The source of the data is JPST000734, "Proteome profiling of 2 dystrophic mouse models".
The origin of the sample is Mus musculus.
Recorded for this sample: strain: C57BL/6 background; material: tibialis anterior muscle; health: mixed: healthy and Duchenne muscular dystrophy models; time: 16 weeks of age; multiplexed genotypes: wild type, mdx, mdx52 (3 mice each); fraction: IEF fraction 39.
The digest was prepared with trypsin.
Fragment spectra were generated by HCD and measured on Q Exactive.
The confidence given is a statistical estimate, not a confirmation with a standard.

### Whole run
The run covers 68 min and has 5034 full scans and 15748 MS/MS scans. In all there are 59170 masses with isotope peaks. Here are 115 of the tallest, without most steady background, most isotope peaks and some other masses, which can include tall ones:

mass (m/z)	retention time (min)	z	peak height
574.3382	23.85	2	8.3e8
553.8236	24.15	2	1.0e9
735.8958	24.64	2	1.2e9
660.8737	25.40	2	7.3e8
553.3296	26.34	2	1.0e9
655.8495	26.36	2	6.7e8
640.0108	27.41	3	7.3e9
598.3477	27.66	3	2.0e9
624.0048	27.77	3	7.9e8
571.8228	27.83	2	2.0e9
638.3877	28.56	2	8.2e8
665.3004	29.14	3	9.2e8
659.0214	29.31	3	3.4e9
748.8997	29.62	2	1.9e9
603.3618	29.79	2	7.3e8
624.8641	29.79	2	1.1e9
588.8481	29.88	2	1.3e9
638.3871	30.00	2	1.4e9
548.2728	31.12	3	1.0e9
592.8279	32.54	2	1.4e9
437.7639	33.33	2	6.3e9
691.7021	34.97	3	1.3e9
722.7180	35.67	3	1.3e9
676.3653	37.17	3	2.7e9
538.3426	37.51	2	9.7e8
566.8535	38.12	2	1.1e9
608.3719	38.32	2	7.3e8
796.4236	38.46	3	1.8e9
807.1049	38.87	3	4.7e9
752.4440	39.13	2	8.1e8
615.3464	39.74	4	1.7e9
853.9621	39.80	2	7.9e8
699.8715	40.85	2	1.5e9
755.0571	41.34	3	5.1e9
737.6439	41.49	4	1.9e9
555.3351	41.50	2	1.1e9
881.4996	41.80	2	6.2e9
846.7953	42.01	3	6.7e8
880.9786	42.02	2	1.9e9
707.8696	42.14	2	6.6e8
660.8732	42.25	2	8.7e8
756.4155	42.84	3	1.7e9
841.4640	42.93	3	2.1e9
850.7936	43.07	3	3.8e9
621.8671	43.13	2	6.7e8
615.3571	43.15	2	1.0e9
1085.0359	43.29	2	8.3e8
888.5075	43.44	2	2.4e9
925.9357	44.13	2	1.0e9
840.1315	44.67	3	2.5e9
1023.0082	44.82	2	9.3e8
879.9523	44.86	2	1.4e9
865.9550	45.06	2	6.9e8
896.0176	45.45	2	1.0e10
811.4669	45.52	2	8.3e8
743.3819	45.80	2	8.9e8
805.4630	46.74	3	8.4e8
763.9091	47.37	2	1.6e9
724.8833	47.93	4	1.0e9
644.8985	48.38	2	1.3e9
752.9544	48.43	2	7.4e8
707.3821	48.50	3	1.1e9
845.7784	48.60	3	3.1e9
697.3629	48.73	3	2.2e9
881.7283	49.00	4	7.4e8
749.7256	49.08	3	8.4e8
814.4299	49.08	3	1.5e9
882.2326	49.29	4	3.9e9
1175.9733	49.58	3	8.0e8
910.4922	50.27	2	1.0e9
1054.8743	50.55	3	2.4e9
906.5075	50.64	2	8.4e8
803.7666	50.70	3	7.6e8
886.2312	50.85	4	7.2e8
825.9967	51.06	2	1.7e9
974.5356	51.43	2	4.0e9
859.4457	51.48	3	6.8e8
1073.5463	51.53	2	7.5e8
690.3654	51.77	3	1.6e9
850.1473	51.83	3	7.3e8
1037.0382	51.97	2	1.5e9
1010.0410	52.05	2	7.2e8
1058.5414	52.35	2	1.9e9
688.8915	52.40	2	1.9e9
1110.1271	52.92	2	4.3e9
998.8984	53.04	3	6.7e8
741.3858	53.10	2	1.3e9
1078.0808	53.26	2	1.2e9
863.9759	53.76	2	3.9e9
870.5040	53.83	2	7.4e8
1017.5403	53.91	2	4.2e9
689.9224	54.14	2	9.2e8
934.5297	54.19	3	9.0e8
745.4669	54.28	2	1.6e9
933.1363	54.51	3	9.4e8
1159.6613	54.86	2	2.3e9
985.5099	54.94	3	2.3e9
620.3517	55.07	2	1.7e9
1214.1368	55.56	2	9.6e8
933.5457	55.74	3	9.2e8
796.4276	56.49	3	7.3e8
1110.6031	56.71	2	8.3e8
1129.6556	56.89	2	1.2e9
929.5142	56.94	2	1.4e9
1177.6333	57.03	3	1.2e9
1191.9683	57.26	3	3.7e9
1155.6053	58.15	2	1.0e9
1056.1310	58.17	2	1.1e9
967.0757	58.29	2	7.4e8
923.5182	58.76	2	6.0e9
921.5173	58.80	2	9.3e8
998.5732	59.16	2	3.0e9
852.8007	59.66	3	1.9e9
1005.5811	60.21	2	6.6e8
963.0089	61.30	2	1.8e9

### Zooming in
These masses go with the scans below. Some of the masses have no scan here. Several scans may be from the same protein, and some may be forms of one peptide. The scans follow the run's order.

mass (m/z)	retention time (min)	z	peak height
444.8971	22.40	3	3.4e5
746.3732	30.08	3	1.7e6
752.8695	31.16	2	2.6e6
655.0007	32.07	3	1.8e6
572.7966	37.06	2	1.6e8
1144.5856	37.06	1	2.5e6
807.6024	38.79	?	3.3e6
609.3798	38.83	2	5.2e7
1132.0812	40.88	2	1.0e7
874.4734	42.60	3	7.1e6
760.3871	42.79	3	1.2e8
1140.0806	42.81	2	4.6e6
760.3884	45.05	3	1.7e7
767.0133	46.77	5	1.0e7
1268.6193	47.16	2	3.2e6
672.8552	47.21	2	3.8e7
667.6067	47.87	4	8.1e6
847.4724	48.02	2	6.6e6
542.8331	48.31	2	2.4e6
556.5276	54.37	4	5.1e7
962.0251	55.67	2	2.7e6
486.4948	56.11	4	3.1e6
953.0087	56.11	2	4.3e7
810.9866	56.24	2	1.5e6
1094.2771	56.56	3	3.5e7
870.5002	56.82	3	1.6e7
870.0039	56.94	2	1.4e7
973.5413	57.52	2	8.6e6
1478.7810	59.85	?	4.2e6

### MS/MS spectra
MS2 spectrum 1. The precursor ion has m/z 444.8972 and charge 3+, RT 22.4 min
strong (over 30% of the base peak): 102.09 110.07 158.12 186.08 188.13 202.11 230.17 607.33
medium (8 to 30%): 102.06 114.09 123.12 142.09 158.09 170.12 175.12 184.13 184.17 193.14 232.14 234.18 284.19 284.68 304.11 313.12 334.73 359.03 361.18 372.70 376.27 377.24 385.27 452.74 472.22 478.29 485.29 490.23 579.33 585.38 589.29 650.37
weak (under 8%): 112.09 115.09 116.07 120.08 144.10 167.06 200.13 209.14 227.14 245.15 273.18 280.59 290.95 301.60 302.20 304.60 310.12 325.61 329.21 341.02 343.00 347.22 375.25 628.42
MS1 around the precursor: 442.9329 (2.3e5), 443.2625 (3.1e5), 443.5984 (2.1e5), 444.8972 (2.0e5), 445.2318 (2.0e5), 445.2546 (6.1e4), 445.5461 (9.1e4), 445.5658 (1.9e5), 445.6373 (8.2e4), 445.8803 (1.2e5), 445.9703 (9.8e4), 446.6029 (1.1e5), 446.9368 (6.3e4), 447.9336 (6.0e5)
Suggested sequence: [TMT6plex]-FTEHVEEGR (prob. 99%)
Source protein: Flavin-containing monooxygenase 1 (Fmo1, P50285)
Annotation: 110.07 [H immonium], 607.33 [b3], 230.17 [intact tag], 232.14 [y2], 490.23 [y4], 478.29 [b2], 589.29 [y5], 377.24 [b1], 175.12 [y1], 372.70 [b4++], 579.33 [a3], 361.18 [y3], 158.09 [y1-NH3], 102.06 [E immonium], 472.22 [y4-H2O], 120.08 [F immonium], 112.09 [R-NH3 immonium]

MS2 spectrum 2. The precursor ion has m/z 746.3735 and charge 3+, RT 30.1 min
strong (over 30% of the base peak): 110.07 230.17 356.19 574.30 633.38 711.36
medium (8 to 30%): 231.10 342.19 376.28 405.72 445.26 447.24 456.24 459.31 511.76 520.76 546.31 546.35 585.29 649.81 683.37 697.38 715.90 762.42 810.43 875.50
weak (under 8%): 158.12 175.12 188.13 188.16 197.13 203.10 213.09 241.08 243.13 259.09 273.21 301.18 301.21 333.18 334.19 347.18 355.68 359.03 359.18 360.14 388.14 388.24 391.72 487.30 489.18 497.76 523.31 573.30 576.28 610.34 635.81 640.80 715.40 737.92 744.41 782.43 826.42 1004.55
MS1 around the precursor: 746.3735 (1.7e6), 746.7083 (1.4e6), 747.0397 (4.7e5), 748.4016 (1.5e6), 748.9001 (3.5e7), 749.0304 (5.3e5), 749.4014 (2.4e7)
Suggested sequence: [TMT6plex]-ASGEHVTEEEIESSM[Oxidation]K[TMT6plex] (prob. 75%) / other (prob. 25%)
Annotation: 356.19 [b5++], 574.30 [b4], 110.07 [H immonium], 711.36 [b5], 230.17 [intact tag], 633.38 [y4-CH4SO], 447.24 [b7-H2O++], 376.28 [y1], 762.42 [y5-CH4SO], 405.72 [b6++], 585.29 [b9++], 546.35 [y3-CH4SO], 649.81 [b10++], 456.24 [b7++], 520.76 [b8++], 546.31 [a4], 810.43 [b6], 511.76 [b8-H2O++], 459.31 [y2-CH4SO], 683.37 [a5], 445.26 [b3], 697.38 [y4], 231.10 [internal TE], 875.50 [y6-CH4SO], 259.09 [internal EE], 640.80 [b10-H2O++], 347.18 [b5-H2O++], 241.08 [internal EE-H2O], 273.21 [a1], 826.42 [y5], 301.21 [b1], 360.14 [internal TEE], 388.24 [b2], 489.18 [internal TEEE], 576.28 [b9-H2O++], 782.43 [a6], 523.31 [y2], 610.34 [y3], 1004.55 [y7-CH4SO], 213.09 [internal TE-H2O], 203.10 [internal TE-CO], 388.14 [internal EEE], 243.13 [internal EI]

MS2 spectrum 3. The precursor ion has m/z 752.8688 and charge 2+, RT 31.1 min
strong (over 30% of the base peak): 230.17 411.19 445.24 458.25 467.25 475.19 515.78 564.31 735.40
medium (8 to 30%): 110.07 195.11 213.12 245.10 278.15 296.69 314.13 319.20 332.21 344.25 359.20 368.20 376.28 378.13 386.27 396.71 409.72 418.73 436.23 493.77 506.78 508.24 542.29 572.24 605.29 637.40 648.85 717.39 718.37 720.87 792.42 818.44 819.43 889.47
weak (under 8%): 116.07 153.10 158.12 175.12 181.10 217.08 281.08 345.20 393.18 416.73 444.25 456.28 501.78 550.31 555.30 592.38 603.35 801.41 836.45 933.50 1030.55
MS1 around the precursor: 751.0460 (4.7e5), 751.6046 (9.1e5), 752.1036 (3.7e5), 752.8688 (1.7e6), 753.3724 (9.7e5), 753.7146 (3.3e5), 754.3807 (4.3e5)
Suggested sequence: [TMT6plex]-RSFDTPPPPM[Oxidation]D (prob. 98%)
Source protein: Phosphoglycerate mutase 2 (Pgam2, O70250)
Annotation: 515.78 [b7++], 411.19 [y4-CH4SO], 735.40 [b4], 230.17 [intact tag], 564.31 [b8++], 475.19 [y4], 467.25 [b6++], 458.25 [b6-H2O++], 508.24 [y5-CH4SO], 314.13 [y3-CH4SO], 378.13 [y3], 572.24 [y5], 605.29 [y6-CH4SO], 818.44 [b5-H2O], 717.39 [b4-H2O], 718.37 [b4-NH3], 409.72 [b5-H2O++], 195.11 [internal PP], 506.78 [b7-H2O++], 386.27 [b1], 418.73 [b5++], 720.87 [p-CH4SO++], 245.10 [internal PM[Oxidation]], 603.35 [b3-NH3], 555.30 [b8-H2O++], 836.45 [b5], 592.38 [a3], 933.50 [b6], 456.28 [b2-NH3], 281.08 [y2], 1030.55 [b7], 217.08 [y2-CH4SO]

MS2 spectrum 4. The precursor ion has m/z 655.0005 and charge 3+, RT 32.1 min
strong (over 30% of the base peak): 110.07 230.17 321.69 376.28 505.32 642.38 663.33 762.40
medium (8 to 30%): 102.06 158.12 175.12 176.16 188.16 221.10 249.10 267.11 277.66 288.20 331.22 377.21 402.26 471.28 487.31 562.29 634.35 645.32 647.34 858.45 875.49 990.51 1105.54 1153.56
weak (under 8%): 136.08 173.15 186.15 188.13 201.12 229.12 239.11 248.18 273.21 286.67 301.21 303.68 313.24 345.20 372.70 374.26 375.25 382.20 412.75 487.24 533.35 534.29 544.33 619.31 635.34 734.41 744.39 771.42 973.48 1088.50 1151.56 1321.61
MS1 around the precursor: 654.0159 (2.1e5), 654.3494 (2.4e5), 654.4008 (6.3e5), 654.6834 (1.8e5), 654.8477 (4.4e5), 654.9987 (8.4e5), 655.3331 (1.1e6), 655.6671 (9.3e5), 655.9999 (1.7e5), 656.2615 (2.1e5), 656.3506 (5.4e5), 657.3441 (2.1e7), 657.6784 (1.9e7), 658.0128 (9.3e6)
Suggested sequence: [TMT6plex]-TAC[Carbamidomethyl]TVLDDSEHEK[TMT6plex] (prob. 99%)
Source protein: ATPase PAAT (Paat, Q9D2Q3)
Annotation: 230.17 [intact tag], 376.28 [y1], 505.32 [y2], 110.07 [H immonium], 321.69 [y3++], 663.33 [b4], 762.40 [b5], 642.38 [y3], 562.29 [b3], 402.26 [b2], 267.11 [internal EH], 331.22 [b1], 645.32 [b4-H2O], 487.31 [y2-H2O], 990.51 [b7], 875.49 [b6], 249.10 [internal EH-H2O], 102.06 [E immonium], 1105.54 [b8], 858.45 [y5], 377.21 [y4-H2O++], 734.41 [a5], 635.34 [a4], 229.12 [internal LD], 534.29 [a3], 744.39 [b5-H2O], 1088.50 [y7], 487.24 [y6++], 239.11 [internal EH-CO], 201.12 [internal TV], 1321.61 [b10], 374.26 [a2], 973.48 [y6], 771.42 [y4]

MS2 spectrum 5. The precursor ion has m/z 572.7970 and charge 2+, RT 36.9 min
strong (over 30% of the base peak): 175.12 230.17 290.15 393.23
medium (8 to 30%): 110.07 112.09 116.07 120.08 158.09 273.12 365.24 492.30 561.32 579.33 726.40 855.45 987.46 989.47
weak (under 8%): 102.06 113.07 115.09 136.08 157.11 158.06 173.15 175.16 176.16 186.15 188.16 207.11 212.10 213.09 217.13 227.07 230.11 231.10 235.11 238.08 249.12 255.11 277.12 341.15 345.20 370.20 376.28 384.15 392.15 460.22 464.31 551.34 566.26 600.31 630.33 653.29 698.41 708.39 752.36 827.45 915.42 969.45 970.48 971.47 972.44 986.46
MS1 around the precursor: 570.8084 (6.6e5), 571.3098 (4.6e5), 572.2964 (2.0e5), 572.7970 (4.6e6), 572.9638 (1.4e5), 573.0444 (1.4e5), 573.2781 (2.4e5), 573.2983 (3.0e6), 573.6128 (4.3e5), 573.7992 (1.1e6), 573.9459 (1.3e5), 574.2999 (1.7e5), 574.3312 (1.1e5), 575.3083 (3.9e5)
Suggested sequence: [TMT6plex]-YVSFEDR (prob. 99%)
Source protein: Four and a half LIM domains protein 3 (Fhl3, Q9R059)
Annotation: 175.12 [y1], 230.17 [intact tag], 290.15 [y2], 393.23 [b1], 579.33 [b3], 492.30 [b2], 120.08 [F immonium], 158.09 [y1-NH3], 365.24 [a1], 273.12 [y2-NH3], 561.32 [b3-H2O], 726.40 [b4], 855.45 [b5], 112.09 [R-NH3 immonium], 698.41 [a4], 207.11 [internal SF-CO], 970.48 [b6], 752.36 [y6], 464.31 [a2], 708.39 [b4-H2O], 136.08 [Y immonium], 235.11 [internal SF], 102.06 [E immonium], 653.29 [y5], 827.45 [a5], 157.11 [y1-H2O], 277.12 [internal FE], 551.34 [a3], 566.26 [y4], 392.15 [internal FED], 249.12 [internal FE-CO]

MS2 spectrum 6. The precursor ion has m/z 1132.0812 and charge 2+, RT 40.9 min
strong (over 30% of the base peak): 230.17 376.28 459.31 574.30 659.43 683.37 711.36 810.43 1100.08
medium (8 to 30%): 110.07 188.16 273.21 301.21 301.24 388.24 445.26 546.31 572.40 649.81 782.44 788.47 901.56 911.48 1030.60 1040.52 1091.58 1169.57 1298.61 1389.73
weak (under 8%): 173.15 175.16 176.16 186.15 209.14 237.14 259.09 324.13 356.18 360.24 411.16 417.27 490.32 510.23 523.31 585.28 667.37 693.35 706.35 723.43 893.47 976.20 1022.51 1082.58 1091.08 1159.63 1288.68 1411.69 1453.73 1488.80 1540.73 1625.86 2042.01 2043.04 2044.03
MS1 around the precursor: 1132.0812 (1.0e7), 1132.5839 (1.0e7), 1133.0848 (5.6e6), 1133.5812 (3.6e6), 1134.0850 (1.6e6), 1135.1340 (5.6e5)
Suggested sequence: [TMT6plex]-ASGEHVTEEEIESLM[Oxidation]K[TMT6plex] (prob. 99%)
Source protein: Troponin C, skeletal muscle (Tnnc2, P20801)
Annotation: 230.17 [intact tag], 711.36 [b5], 574.30 [b4], 459.31 [y2-CH4SO], 1100.08 [p-CH4SO++], 376.28 [y1], 659.43 [y4-CH4SO], 683.37 [a5], 810.43 [b6], 546.31 [a4], 273.21 [a1], 301.21 [b1], 445.26 [b3], 388.24 [b2], 788.47 [y5-CH4SO], 1389.73 [y10-CH4SO], 572.40 [y3-CH4SO], 110.07 [H immonium], 782.44 [a6], 901.56 [y6-CH4SO], 649.81 [b10++], 1040.52 [b8], 1298.61 [b10], 1030.60 [y7-CH4SO], 911.48 [b7], 1169.57 [b9], 1159.63 [y8-CH4SO], 360.24 [a2], 1411.69 [b11], 893.47 [b7-H2O], 1540.73 [b12], 1488.80 [y11-CH4SO], 1625.86 [y12-CH4SO], 585.28 [b9++], 237.14 [internal HV], 1288.68 [y9-CH4SO], 523.31 [y2], 411.16 [internal SGEH], 1022.51 [b8-H2O], 723.43 [y4], 693.35 [b5-H2O], 209.14 [internal HV-CO], 1453.73 [y10], 417.27 [a3], 324.13 [internal GEH], 706.35 [b11++], 259.09 [internal EE]

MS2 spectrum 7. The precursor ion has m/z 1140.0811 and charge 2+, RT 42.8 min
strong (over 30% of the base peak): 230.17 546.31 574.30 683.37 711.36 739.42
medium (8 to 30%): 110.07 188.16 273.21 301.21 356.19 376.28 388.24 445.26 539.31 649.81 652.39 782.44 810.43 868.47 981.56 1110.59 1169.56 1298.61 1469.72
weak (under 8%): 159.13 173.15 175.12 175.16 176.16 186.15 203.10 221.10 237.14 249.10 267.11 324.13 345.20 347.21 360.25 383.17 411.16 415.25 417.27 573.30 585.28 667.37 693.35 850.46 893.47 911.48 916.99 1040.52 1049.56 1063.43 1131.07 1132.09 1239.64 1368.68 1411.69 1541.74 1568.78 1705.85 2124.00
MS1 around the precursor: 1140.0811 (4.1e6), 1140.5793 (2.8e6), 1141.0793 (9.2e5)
Relative to scan 6, the neutral mass is about 16.00 Da heavier. The peaks in common include that scan's b7, b8, b9, b9++, b10, b10++, b11 and y1. Shifted by that mass: that scan's y2 to 539.31, y4 to 739.42, y10 to 1469.72.
Suggested sequence: [TMT6plex]-ASGEHVTEEEIESLM[Dioxidation]K[TMT6plex] (prob. 90%)
Source protein: Troponin C, skeletal muscle (Tnnc2, P20801)
Annotation: 230.17 [intact tag], 574.30 [b4], 711.36 [b5], 546.31 [a4], 683.37 [a5], 739.42 [y4], 301.21 [b1], 110.07 [H immonium], 376.28 [y1], 810.43 [b6], 445.26 [b3], 539.31 [y2], 1469.72 [y10], 868.47 [y5], 388.24 [b2], 273.21 [a1], 981.56 [y6], 652.39 [y3], 782.44 [a6], 1298.61 [b10], 1169.56 [b9], 649.81 [b10++], 1110.59 [y7], 1239.64 [y8], 411.16 [internal SGEH], 237.14 [internal HV], 1368.68 [y9], 1040.52 [b8], 585.28 [b9++], 360.25 [a2], 1131.07 [p-H2O++], 911.48 [b7], 1568.78 [y11], 324.13 [internal GEH], 267.11 [internal EH], 417.27 [a3], 893.47 [b7-H2O], 850.46 [y5-H2O], 1411.69 [b11], 1705.85 [y12], 693.35 [b5-H2O], 249.10 [internal EH-H2O]

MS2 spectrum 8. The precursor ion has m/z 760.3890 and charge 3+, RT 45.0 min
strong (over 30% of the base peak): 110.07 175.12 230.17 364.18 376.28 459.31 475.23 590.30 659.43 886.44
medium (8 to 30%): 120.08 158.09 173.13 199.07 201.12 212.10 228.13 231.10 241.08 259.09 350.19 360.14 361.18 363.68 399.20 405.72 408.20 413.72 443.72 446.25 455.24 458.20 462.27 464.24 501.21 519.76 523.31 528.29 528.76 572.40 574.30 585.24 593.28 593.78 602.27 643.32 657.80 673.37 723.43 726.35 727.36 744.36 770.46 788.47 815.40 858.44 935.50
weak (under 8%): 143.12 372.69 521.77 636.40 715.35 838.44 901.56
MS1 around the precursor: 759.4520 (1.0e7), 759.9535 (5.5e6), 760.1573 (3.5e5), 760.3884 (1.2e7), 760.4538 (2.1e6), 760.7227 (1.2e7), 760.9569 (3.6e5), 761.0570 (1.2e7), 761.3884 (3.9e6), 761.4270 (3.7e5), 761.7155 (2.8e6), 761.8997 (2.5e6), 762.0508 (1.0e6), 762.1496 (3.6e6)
Suggested sequence: [TMT6plex]-ASGEH[Oxidation]VTEEEIESLM[Oxidation]K[TMT6plex] (prob. 45%) / other (prob. 55%)
Source protein: Troponin C, skeletal muscle (Tnnc2, P20801), if the peptide is right
Annotation: 110.07 [H immonium], 364.18 [b5++], 459.31 [y2-CH4SO], 230.17 [intact tag], 376.28 [y1], 659.43 [y4-CH4SO], 455.24 [b7-H2O++], 788.47 [y5-CH4SO], 593.78 [b9++ M+1], 523.31 [y2], 657.80 [b10++], 593.28 [b9++], 572.40 [y3-CH4SO], 464.24 [b7++], 727.36 [b5], 413.72 [b6++], 528.76 [b8++], 519.76 [b8-H2O++], 723.43 [y4], 574.30 [b4], 360.14 [internal TEE], 901.56 [y6-CH4SO], 636.40 [y3]

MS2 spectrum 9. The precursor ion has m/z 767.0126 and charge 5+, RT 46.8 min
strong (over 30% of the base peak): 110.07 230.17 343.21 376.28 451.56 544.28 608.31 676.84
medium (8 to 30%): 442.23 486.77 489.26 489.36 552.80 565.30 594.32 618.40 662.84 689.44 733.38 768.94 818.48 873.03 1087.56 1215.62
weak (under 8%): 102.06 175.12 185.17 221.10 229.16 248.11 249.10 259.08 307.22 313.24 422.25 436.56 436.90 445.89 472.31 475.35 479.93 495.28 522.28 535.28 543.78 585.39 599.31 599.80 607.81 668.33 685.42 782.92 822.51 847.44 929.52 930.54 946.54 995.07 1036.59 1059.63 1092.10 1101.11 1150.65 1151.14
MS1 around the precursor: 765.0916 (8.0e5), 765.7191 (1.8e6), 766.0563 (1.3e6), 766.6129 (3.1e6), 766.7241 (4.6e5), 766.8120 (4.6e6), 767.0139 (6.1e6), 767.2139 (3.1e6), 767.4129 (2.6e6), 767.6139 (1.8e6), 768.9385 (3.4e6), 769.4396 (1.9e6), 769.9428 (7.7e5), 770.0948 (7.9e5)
Suggested sequence: [TMT6plex]-ARLDSAEDQHLVEM[Oxidation]EDTLNK[TMT6plex]LQEAEIK[TMT6plex] with an M+2 precursor (prob. 99%)
Source protein: CAP-Gly domain-containing linker protein 1 (Clip1, Q922J3)
Annotation: 608.31 [b9++], 110.07 [H immonium], 544.28 [b8++], 230.17 [intact tag], 376.28 [y1], 343.21 [b4++], 676.84 [b10++], 451.56 [b10+++], 489.36 [y2], 442.23 [internal LQEA], 689.44 [y4], 489.26 [b11+++], 733.38 [b11++], 618.40 [y3], 873.03 [y11++], 486.77 [b7++], 1087.56 [b8], 565.30 [b13+++], 1215.62 [b9], 818.48 [y5], 930.54 [y12++], 472.31 [internal NK[TMT6plex]], 822.51 [y10++], 685.42 [b4], 946.54 [y6], 782.92 [b12++], 522.28 [b12+++], 995.07 [y13++], 1059.63 [y7], 929.52 [y6-NH3], 668.33 [b10-NH3++], 535.28 [b8-H2O++], 585.39 [internal LNK[TMT6plex]], 599.80 [b9-NH3++], 229.16 [b2++], 847.44 [b13++], 102.06 [E immonium], 422.25 [b6++], 599.31 [b9-H2O++]

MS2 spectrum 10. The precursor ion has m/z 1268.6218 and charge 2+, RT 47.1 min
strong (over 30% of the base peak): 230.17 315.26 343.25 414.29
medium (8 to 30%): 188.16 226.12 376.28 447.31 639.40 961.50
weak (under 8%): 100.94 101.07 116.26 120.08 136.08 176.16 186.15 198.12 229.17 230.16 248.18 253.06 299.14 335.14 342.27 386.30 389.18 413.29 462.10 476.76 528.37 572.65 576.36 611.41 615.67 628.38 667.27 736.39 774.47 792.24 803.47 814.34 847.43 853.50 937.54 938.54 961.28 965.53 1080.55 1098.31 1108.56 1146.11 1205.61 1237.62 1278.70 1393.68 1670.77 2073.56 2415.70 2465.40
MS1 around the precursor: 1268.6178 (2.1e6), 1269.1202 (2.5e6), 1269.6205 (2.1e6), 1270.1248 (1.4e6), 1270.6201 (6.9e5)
Suggested sequence: [TMT6plex]-IAPQYYDM[Oxidation]SNFPQC[Carbamidomethyl]EAK[TMT6plex] (prob. 99%)
Source protein: ATP-dependent RNA helicase DHX15 (Dhx15, O35286)
Annotation: 230.17 [intact tag], 343.25 [b1], 414.29 [b2], 315.26 [a1], 961.50 [y6], 376.28 [y1], 226.12 [internal PQ], 447.31 [y2], 639.40 [b4], 386.30 [a2], 136.08 [Y immonium], 389.18 [internal PQY], 576.36 [y3], 736.39 [y4], 1080.55 [b7], 1108.56 [y7], 101.07 [Q immonium], 667.27 [internal PQYYD], 611.41 [a4], 1670.77 [y12-CH4SO], 198.12 [internal PQ-CO], 937.54 [a6], 965.53 [b6], 120.08 [F immonium]

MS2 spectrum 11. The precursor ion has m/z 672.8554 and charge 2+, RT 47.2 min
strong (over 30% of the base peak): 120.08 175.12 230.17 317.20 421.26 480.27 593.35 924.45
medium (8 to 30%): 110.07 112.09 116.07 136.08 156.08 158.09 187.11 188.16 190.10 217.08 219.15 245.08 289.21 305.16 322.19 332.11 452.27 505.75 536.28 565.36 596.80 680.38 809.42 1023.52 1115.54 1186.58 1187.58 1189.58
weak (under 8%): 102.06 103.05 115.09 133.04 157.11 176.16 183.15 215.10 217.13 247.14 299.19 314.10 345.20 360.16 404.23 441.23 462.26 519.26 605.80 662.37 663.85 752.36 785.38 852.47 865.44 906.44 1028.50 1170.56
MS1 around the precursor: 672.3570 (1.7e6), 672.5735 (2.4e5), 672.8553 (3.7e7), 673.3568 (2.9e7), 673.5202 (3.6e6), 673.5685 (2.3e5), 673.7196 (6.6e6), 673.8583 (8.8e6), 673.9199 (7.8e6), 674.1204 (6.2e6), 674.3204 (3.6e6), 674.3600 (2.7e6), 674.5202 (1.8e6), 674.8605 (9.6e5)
Suggested sequence: [TMT6plex]-SYLSEDVFR (prob. 99%)
Source protein: Leucyl-cystinyl aminopeptidase (Lnpep, Q8C129)
Annotation: 175.12 [y1], 924.45 [b6], 421.26 [y3], 230.17 [intact tag], 120.08 [F immonium], 480.27 [b2], 317.20 [b1], 593.35 [b3], 158.09 [y1-NH3], 305.16 [y2-NH3], 680.38 [b4], 536.28 [y4], 452.27 [a2], 289.21 [a1], 219.15 [internal VF-CO], 809.42 [b5], 332.11 [internal SED], 322.19 [y2], 1023.52 [b7], 245.08 [internal ED], 217.08 [internal SE], 187.11 [internal DV-CO], 112.09 [R-NH3 immonium], 505.75 [y8-H2O++], 565.36 [a3], 136.08 [Y immonium], 752.36 [y6], 662.37 [b4-H2O], 102.06 [E immonium], 247.14 [internal VF], 865.44 [y7], 906.44 [b6-H2O], 404.23 [y3-NH3], 1028.50 [y8], 157.11 [y1-H2O], 663.85 [p-H2O++], 519.26 [y4-NH3], 215.10 [internal DV], 314.10 [internal SED-H2O], 462.26 [b2-H2O]

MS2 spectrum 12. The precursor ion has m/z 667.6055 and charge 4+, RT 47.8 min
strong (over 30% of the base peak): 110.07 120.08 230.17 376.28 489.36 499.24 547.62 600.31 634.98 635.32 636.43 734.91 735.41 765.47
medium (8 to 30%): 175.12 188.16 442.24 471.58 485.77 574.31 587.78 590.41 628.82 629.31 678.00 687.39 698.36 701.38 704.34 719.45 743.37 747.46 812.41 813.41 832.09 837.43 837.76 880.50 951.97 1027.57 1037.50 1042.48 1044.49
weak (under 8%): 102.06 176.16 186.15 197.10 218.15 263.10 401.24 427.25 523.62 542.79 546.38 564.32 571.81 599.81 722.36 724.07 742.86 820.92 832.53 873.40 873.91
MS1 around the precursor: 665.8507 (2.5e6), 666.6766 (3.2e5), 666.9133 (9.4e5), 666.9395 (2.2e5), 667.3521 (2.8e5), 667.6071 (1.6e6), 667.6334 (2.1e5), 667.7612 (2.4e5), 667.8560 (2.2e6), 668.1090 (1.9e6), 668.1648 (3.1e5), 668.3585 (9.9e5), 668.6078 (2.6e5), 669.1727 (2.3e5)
Suggested sequence: [TMT6plex]-D[Dehydrated]GDK[TMT6plex]NNDGRIDFDEFLK[TMT6plex] (prob. 45%) / [TMT6plex]-DGD[Dehydrated]K[TMT6plex]NNDGRIDFDEFLK[TMT6plex] (prob. 45%)
Source protein: Troponin C, skeletal muscle (Tnnc2, P20801)
Annotation (first sequence): 376.28 [y1], 230.17 [intact tag], 600.31 [b7++], 499.24 [b3], 489.36 [y2], 547.62 [b11+++], 120.08 [F immonium], 635.32 [b13+++ M+1], 765.47 [y4], 735.41 [y10++ M+1], 734.91 [y10++], 636.43 [y3], 634.98 [b13+++], 442.24 [internal DGRI], 1027.57 [y6], 698.36 [b9-NH3++], 951.97 [b13++], 471.58 [b9+++], 628.82 [b8++], 747.46 [y4-H2O], 678.00 [b14+++], 880.50 [y5], 701.38 [internal DK[TMT6plex]NN], 485.77 [b5++], 812.41 [b11-NH3++], 542.79 [b6++], 102.06 [E immonium], 820.92 [b11++], 263.10 [internal DF]

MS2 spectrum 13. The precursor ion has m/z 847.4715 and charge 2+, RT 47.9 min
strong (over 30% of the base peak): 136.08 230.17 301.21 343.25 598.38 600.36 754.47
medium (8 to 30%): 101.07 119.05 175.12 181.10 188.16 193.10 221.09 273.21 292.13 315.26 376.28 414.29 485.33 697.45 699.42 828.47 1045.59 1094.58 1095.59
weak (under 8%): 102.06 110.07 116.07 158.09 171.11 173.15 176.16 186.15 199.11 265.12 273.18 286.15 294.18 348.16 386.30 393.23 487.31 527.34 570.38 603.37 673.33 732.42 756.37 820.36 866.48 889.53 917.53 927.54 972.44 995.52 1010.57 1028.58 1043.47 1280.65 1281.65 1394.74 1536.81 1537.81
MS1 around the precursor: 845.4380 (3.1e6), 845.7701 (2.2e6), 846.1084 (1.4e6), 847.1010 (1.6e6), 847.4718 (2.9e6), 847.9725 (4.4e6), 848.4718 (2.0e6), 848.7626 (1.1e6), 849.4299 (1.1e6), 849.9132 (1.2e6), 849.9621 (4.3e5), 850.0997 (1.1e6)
Suggested sequence: [TMT6plex]-ALADVEVTYTVQR (prob. 99%)
Source protein: Thimet oligopeptidase (Thop1, Q8C1A5)
Annotation: 230.17 [intact tag], 136.08 [Y immonium], 301.21 [b1], 600.36 [b4], 175.12 [y1], 414.29 [b2], 828.47 [b6], 273.21 [a1], 1095.59 [y9 M+1], 1094.58 [y9], 699.42 [b5], 101.07 [Q immonium], 485.33 [b3], 286.15 [y2-NH3], 386.30 [a2], 866.48 [y7], 927.54 [b7], 158.09 [y1-NH3], 102.06 [E immonium], 1281.65 [y11 M+1], 1010.57 [b8-H2O], 1280.65 [y11], 1028.58 [b8], 995.52 [y8]

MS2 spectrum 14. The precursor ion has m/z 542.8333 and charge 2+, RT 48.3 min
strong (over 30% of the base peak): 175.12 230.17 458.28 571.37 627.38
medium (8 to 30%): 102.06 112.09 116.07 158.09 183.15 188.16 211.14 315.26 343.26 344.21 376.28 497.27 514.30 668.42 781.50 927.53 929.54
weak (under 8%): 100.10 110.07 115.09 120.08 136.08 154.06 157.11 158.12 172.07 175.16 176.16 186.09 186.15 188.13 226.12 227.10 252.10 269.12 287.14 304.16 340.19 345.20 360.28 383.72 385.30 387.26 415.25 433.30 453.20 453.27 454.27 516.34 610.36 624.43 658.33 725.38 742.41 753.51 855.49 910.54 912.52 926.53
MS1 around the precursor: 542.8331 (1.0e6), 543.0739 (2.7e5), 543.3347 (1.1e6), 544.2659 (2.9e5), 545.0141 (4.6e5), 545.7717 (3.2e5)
Suggested sequence: [TMT6plex]-LDLPIER (prob. 85%) / [TMT6plex]-IDIPLER (prob. 15%)
Source protein: CTP synthase 1 (Ctps1, P70698) (or a close relative)
Annotation (first sequence): 458.28 [b2], 175.12 [y1], 627.38 [y5], 230.17 [intact tag], 571.37 [b3], 514.30 [y4], 343.26 [b1], 158.09 [y1-NH3], 668.42 [b4], 315.26 [a1], 781.50 [b5], 497.27 [y4-NH3], 183.15 [internal LP-CO], 102.06 [E immonium], 211.14 [internal LP], 112.09 [R-NH3 immonium], 287.14 [y2-NH3], 340.19 [internal PIE], 742.41 [y6], 753.51 [a5], 910.54 [b6], 304.16 [y2], 157.11 [y1-H2O], 610.36 [y5-NH3], 725.38 [y6-NH3], 453.27 [internal LPIE]

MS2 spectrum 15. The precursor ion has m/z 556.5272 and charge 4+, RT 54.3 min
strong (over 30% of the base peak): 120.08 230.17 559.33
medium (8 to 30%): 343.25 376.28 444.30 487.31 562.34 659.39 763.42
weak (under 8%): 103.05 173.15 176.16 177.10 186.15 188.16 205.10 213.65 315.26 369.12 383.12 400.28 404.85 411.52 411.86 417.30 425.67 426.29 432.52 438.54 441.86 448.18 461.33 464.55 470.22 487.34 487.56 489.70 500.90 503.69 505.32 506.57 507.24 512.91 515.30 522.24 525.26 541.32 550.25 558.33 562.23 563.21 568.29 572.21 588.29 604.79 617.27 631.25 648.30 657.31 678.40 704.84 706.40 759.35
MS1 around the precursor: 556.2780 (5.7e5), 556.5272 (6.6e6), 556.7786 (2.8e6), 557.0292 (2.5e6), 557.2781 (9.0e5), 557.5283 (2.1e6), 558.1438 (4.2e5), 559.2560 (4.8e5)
Suggested sequence: no peptide assigned

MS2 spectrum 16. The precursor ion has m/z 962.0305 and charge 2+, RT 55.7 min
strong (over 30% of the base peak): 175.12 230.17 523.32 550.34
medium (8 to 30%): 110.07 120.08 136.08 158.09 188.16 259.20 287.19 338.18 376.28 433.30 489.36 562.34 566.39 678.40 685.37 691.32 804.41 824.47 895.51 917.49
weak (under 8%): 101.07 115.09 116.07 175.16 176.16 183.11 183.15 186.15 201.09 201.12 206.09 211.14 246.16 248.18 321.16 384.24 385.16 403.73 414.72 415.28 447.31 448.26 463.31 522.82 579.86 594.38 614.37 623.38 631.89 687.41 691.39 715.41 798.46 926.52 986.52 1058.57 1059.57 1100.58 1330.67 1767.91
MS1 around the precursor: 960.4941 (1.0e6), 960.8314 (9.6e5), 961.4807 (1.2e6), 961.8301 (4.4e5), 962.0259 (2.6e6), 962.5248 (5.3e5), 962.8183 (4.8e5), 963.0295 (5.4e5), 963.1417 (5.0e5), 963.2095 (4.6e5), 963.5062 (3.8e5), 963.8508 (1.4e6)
Suggested sequence: [TMT6plex]-GPPITEAYVTDVLYR (prob. 99%)
Source protein: Serine/threonine-protein kinase SMG1 (Smg1, Q8BKX6)
Annotation: 230.17 [intact tag], 175.12 [y1], 550.34 [y4], 136.08 [Y immonium], 287.19 [b1], 259.20 [a1], 895.51 [b7], 158.09 [y1-NH3], 566.39 [a4], 338.18 [y2], 824.47 [b6], 384.24 [b2], 594.38 [b4], 321.16 [y2-NH3], 1059.57 [b8 M+1], 1058.57 [b8]

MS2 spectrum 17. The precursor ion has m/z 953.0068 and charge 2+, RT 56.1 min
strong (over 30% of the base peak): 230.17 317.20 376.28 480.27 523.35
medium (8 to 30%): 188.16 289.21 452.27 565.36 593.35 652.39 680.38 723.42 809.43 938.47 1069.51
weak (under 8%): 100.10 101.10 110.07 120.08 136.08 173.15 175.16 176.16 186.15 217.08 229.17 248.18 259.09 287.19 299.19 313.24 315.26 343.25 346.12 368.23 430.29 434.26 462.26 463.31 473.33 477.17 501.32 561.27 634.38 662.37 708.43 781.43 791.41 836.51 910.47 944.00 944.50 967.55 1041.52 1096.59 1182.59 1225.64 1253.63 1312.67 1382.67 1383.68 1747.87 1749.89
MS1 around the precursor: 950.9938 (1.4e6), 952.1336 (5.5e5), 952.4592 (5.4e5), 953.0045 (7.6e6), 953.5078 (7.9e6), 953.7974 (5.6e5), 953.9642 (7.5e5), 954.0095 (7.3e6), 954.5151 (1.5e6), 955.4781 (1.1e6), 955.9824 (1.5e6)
Suggested sequence: [TMT6plex]-SYLSEEMIAEFK[TMT6plex] (prob. 99%)
Source protein: Troponin C, skeletal muscle (Tnnc2, P20801)
Annotation: 230.17 [intact tag], 317.20 [b1], 480.27 [b2], 523.35 [y2], 376.28 [y1], 938.47 [b6], 593.35 [b3], 723.42 [y4], 452.27 [a2], 652.39 [y3], 289.21 [a1], 1069.51 [b7], 809.43 [b5], 680.38 [b4], 565.36 [a3], 836.51 [y5], 1182.59 [b8], 967.55 [y6], 462.26 [b2-H2O], 136.08 [Y immonium], 120.08 [F immonium], 910.47 [a6], 781.43 [a5], 1253.63 [b9], 1312.67 [y9], 634.38 [y3-H2O], 791.41 [b5-H2O], 662.37 [b4-H2O], 944.50 [p-H2O++ M+1], 1096.59 [y7], 1383.68 [b10 M+1], 346.12 [internal SEE], 1382.67 [b10], 944.00 [p-H2O++], 1041.52 [a7], 217.08 [internal SE], 1225.64 [y8], 259.09 [internal EE], 477.17 [internal SEEM]

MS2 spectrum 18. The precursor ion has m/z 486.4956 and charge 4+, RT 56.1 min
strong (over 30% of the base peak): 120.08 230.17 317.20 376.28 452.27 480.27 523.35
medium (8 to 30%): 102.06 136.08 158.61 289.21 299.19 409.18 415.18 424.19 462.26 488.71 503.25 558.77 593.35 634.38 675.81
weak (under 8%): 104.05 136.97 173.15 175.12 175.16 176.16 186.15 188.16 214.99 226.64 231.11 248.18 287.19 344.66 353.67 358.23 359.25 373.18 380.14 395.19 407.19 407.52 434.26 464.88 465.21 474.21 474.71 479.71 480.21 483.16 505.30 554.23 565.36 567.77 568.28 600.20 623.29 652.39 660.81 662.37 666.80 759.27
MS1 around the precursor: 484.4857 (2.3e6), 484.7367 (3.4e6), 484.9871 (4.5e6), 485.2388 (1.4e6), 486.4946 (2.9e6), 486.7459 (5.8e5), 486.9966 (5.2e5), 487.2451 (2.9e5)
Suggested sequence: none found

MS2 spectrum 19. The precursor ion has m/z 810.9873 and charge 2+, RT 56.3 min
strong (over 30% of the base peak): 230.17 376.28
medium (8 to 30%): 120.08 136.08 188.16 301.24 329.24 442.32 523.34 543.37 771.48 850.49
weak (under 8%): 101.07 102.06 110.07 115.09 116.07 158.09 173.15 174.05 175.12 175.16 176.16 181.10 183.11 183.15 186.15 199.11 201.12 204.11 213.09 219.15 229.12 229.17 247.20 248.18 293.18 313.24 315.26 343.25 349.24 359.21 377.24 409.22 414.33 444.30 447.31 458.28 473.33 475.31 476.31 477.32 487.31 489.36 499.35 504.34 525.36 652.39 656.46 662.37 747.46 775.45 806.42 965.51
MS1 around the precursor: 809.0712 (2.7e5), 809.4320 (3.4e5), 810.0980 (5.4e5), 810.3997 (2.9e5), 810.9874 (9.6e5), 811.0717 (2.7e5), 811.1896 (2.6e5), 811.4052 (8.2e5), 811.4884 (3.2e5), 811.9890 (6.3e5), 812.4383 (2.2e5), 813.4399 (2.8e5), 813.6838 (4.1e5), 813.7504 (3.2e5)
Suggested sequence: [TMT6plex]-VLTIDPTEFK[TMT6plex] (prob. 99%)
Source protein: Coatomer subunit alpha (Copa, Q8CIE6)
Annotation: 230.17 [intact tag], 376.28 [y1], 329.24 [b1], 850.49 [y5], 301.24 [a1], 120.08 [F immonium], 771.48 [b5], 442.32 [b2], 543.37 [b3], 523.34 [y2], 525.36 [b3-H2O], 652.39 [y3], 181.10 [internal PT-H2O], 656.46 [b4], 102.06 [E immonium], 201.12 [internal ID-CO], 229.12 [internal ID], 965.51 [y6], 414.33 [a2], 199.11 [internal PT], 213.09 [internal DP]

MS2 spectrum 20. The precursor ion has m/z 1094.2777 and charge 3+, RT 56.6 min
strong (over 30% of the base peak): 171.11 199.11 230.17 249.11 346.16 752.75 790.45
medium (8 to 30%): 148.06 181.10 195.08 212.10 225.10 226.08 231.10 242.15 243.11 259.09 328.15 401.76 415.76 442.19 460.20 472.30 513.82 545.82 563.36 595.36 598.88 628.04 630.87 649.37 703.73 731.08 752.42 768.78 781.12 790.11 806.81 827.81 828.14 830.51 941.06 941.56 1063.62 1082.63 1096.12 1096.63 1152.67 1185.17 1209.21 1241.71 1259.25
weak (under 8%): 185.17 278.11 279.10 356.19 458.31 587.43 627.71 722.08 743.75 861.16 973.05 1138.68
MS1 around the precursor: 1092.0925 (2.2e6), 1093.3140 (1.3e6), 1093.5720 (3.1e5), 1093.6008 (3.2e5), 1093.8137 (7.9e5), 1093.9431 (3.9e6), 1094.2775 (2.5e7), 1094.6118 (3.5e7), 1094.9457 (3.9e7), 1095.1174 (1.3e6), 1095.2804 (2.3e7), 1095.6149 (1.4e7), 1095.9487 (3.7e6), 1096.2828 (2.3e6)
Suggested sequence: [TMT6plex]-K[TMT6plex]NEIM[Oxidation]VAPDK[TMT6plex]DYFLIVIQNPTE (prob. 99%)
Source protein: Dynein light chain roadblock-type 1 (Dynlrb1, P62627)
Annotation: 346.16 [y3], 249.11 [y2], 230.17 [intact tag], 415.76 [b3++], 545.82 [b5++], 472.30 [b4++], 630.87 [b7++], 231.10 [y2-H2O], 148.06 [y1], 328.15 [y3-H2O], 460.20 [y4], 595.36 [b6++], 442.19 [y4-H2O], 830.51 [b3], 587.43 [b1], 356.19 [internal IQN], 973.05 [b11++]

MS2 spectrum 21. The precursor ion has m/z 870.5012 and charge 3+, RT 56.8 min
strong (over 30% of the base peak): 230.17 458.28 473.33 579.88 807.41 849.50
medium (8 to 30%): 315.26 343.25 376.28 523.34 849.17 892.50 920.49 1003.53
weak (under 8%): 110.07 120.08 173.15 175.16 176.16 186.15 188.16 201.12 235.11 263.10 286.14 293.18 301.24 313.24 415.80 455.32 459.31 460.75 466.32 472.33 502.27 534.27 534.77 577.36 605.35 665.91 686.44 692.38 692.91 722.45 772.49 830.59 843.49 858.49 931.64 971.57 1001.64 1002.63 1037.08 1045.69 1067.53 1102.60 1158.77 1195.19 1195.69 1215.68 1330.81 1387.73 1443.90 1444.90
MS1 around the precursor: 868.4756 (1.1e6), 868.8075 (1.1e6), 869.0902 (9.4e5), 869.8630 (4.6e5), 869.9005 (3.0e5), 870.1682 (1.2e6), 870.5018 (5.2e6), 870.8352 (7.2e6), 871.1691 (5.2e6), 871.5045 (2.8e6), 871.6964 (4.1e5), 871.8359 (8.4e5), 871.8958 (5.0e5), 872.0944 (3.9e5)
Suggested sequence: [TMT6plex]-IDFSDIM[Oxidation]VLGDINTK[TMT6plex]PK[TMT6plex] (prob. 99%)
Source protein: Solute carrier family 12 member 2 (Slc12a2, P55012)
Annotation: 230.17 [intact tag], 473.33 [y2], 807.41 [b5], 458.28 [b2], 849.50 [p-CH4SO+++ M+1], 579.88 [y6++], 920.49 [b6], 376.28 [y1], 343.25 [b1], 1003.53 [b7-CH4SO], 849.17 [p-CH4SO+++], 315.26 [a1], 523.34 [y5++], 892.50 [a6], 605.35 [b3], 466.32 [y4++], 455.32 [y2-H2O], 1045.69 [y5], 120.08 [F immonium], 1330.81 [y8], 692.38 [b4], 415.80 [y3++], 1387.73 [b11-CH4SO], 665.91 [y8++], 830.59 [y3], 1102.60 [b8-CH4SO], 1067.53 [b7], 931.64 [y4], 722.45 [y9++], 577.36 [a3], 286.14 [internal LGD], 686.44 [internal INTK[TMT6plex]], 1158.77 [y6], 459.31 [internal TK[TMT6plex]], 235.11 [internal FS], 1444.90 [y9 M+1], 1215.68 [b9-CH4SO], 1443.90 [y9], 263.10 [internal DF]

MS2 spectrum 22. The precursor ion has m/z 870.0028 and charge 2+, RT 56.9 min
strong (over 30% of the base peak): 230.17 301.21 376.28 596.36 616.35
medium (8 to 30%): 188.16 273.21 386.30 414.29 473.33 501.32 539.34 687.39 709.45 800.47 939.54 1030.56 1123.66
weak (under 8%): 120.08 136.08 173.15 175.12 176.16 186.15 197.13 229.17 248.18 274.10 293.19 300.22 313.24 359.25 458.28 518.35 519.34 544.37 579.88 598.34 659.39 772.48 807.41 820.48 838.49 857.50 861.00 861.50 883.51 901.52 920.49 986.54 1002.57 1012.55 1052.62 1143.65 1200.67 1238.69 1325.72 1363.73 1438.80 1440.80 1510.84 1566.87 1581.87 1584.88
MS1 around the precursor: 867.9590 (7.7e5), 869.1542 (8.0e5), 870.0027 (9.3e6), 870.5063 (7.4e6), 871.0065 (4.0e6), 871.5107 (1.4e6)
Suggested sequence: [TMT6plex]-ALSDALTELGYK[TMT6plex] (prob. 99%)
Source protein: Serine hydroxymethyltransferase, cytosolic (Shmt1, P50431)
Annotation: 230.17 [intact tag], 616.35 [b4], 301.21 [b1], 376.28 [y1], 596.36 [y3], 687.39 [b5], 273.21 [a1], 414.29 [b2], 709.45 [y4], 800.47 [b6], 539.34 [y2], 939.54 [y6], 1123.66 [y8], 1030.56 [b8], 501.32 [b3], 386.30 [a2], 473.33 [a3], 838.49 [y5], 901.52 [b7], 1052.62 [y7], 883.51 [b7-H2O], 1012.55 [b8-H2O], 1325.72 [y10], 820.48 [y5-H2O], 861.50 [p-NH3++], 1200.67 [b10], 772.48 [a6], 1143.65 [b9], 598.34 [b4-H2O], 861.00 [p-H2O++], 1238.69 [y9], 136.08 [Y immonium], 1438.80 [y11], 1002.57 [a8], 659.39 [a5], 274.10 [internal SDA], 359.25 [y1-NH3], 1363.73 [b11]

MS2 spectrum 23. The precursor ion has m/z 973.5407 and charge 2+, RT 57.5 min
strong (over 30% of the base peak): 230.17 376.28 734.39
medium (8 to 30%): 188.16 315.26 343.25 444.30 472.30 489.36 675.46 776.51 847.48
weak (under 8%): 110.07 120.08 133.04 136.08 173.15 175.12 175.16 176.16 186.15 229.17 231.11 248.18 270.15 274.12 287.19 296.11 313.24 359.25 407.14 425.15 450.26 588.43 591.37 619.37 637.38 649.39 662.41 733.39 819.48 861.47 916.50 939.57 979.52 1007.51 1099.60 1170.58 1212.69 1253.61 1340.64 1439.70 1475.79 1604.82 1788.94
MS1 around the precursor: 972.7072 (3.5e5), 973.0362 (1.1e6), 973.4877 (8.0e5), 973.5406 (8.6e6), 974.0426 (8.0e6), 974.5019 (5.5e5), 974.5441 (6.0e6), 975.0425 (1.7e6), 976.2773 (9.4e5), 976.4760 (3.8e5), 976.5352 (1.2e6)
Suggested sequence: [TMT6plex]-IEFDIC[Carbamidomethyl]YTSVLK[TMT6plex] (prob. 99%)
Source protein: Phosphoglycerate mutase 2 (Pgam2, O70250)
Annotation: 230.17 [intact tag], 734.39 [b4], 376.28 [y1], 472.30 [b2], 343.25 [b1], 489.36 [y2], 315.26 [a1], 675.46 [y4], 847.48 [b5], 776.51 [y5], 444.30 [a2], 619.37 [b3], 1007.51 [b6], 588.43 [y3], 1212.69 [y8], 939.57 [y6], 136.08 [Y immonium], 1099.60 [y7], 591.37 [a3], 979.52 [a6], 120.08 [F immonium], 1170.58 [b7], 133.04 [C(cam) immonium], 819.48 [a5], 1340.64 [b9-H2O], 1253.61 [b8-H2O], 407.14 [internal C[Carbamidomethyl]YT-H2O], 274.12 [internal IC[Carbamidomethyl]], 1439.70 [b10-H2O], 425.15 [internal C[Carbamidomethyl]YT], 359.25 [y1-NH3]

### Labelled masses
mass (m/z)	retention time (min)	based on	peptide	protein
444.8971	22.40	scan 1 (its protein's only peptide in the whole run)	[TMT6plex]-FTEHVEEGR	Fmo1 (rests on one peptide)
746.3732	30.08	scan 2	[TMT6plex]-ASGEHVTEEEIESSM[Oxidation]K[TMT6plex] (uncertain)	-
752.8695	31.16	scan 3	[TMT6plex]-RSFDTPPPPM[Oxidation]D	Pgam2
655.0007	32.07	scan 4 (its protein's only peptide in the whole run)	[TMT6plex]-TAC[Carbamidomethyl]TVLDDSEHEK[TMT6plex]	Paat (rests on one peptide)
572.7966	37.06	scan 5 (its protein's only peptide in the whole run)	[TMT6plex]-YVSFEDR	Fhl3 (rests on one peptide)
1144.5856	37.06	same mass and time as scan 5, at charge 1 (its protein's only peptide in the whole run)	[TMT6plex]-YVSFEDR	Fhl3 (rests on one peptide)
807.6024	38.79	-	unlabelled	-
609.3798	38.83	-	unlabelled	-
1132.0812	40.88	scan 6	[TMT6plex]-ASGEHVTEEEIESLM[Oxidation]K[TMT6plex]	Tnnc2
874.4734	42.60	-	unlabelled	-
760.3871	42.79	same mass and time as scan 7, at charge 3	[TMT6plex]-ASGEHVTEEEIESLM[Dioxidation]K[TMT6plex]	Tnnc2
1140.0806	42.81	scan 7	[TMT6plex]-ASGEHVTEEEIESLM[Dioxidation]K[TMT6plex]	Tnnc2
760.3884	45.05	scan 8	[TMT6plex]-ASGEH[Oxidation]VTEEEIESLM[Oxidation]K[TMT6plex] (only a guess)	Tnnc2, if the peptide is right
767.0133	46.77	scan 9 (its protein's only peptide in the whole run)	[TMT6plex]-ARLDSAEDQHLVEM[Oxidation]EDTLNK[TMT6plex]LQEAEIK[TMT6plex] with an M+2 precursor	Clip1 (rests on one peptide)
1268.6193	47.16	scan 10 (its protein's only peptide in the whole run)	[TMT6plex]-IAPQYYDM[Oxidation]SNFPQC[Carbamidomethyl]EAK[TMT6plex]	Dhx15 (rests on one peptide)
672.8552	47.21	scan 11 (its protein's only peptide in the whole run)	[TMT6plex]-SYLSEDVFR	Lnpep (rests on one peptide)
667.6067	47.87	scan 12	[TMT6plex]-D[Dehydrated]GDK[TMT6plex]NNDGRIDFDEFLK[TMT6plex] (site uncertain)	Tnnc2
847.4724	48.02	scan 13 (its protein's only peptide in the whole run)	[TMT6plex]-ALADVEVTYTVQR	Thop1 (rests on one peptide)
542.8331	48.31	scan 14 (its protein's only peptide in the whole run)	[TMT6plex]-LDLPIER	Ctps1 (or a close relative) (rests on one peptide)
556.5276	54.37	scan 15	unlabelled	-
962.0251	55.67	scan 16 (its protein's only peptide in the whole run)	[TMT6plex]-GPPITEAYVTDVLYR	Smg1 (rests on one peptide)
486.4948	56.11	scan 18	unlabelled	-
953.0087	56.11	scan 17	[TMT6plex]-SYLSEEMIAEFK[TMT6plex]	Tnnc2
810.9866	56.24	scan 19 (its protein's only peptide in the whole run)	[TMT6plex]-VLTIDPTEFK[TMT6plex]	Copa (rests on one peptide)
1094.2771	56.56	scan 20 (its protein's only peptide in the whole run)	[TMT6plex]-K[TMT6plex]NEIM[Oxidation]VAPDK[TMT6plex]DYFLIVIQNPTE	Dynlrb1 (rests on one peptide)
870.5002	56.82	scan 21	[TMT6plex]-IDFSDIM[Oxidation]VLGDINTK[TMT6plex]PK[TMT6plex]	Slc12a2
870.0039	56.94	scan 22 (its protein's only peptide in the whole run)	[TMT6plex]-ALSDALTELGYK[TMT6plex]	Shmt1 (rests on one peptide)
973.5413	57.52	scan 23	[TMT6plex]-IEFDIC[Carbamidomethyl]YTSVLK[TMT6plex]	Pgam2
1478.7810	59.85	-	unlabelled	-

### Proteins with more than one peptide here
- Scans 3 and 23: 2 peptides of Phosphoglycerate mutase 2 (Pgam2, O70250). These scans cover residues 50-61 and 117-127 of its 253 residues.
- Scans 6, 7, 12 and 17: 3 peptides of Troponin C, skeletal muscle (Tnnc2, P20801). These scans cover residues 10-21 and 122-154 of its 160 residues. Scan 8 may belong here too.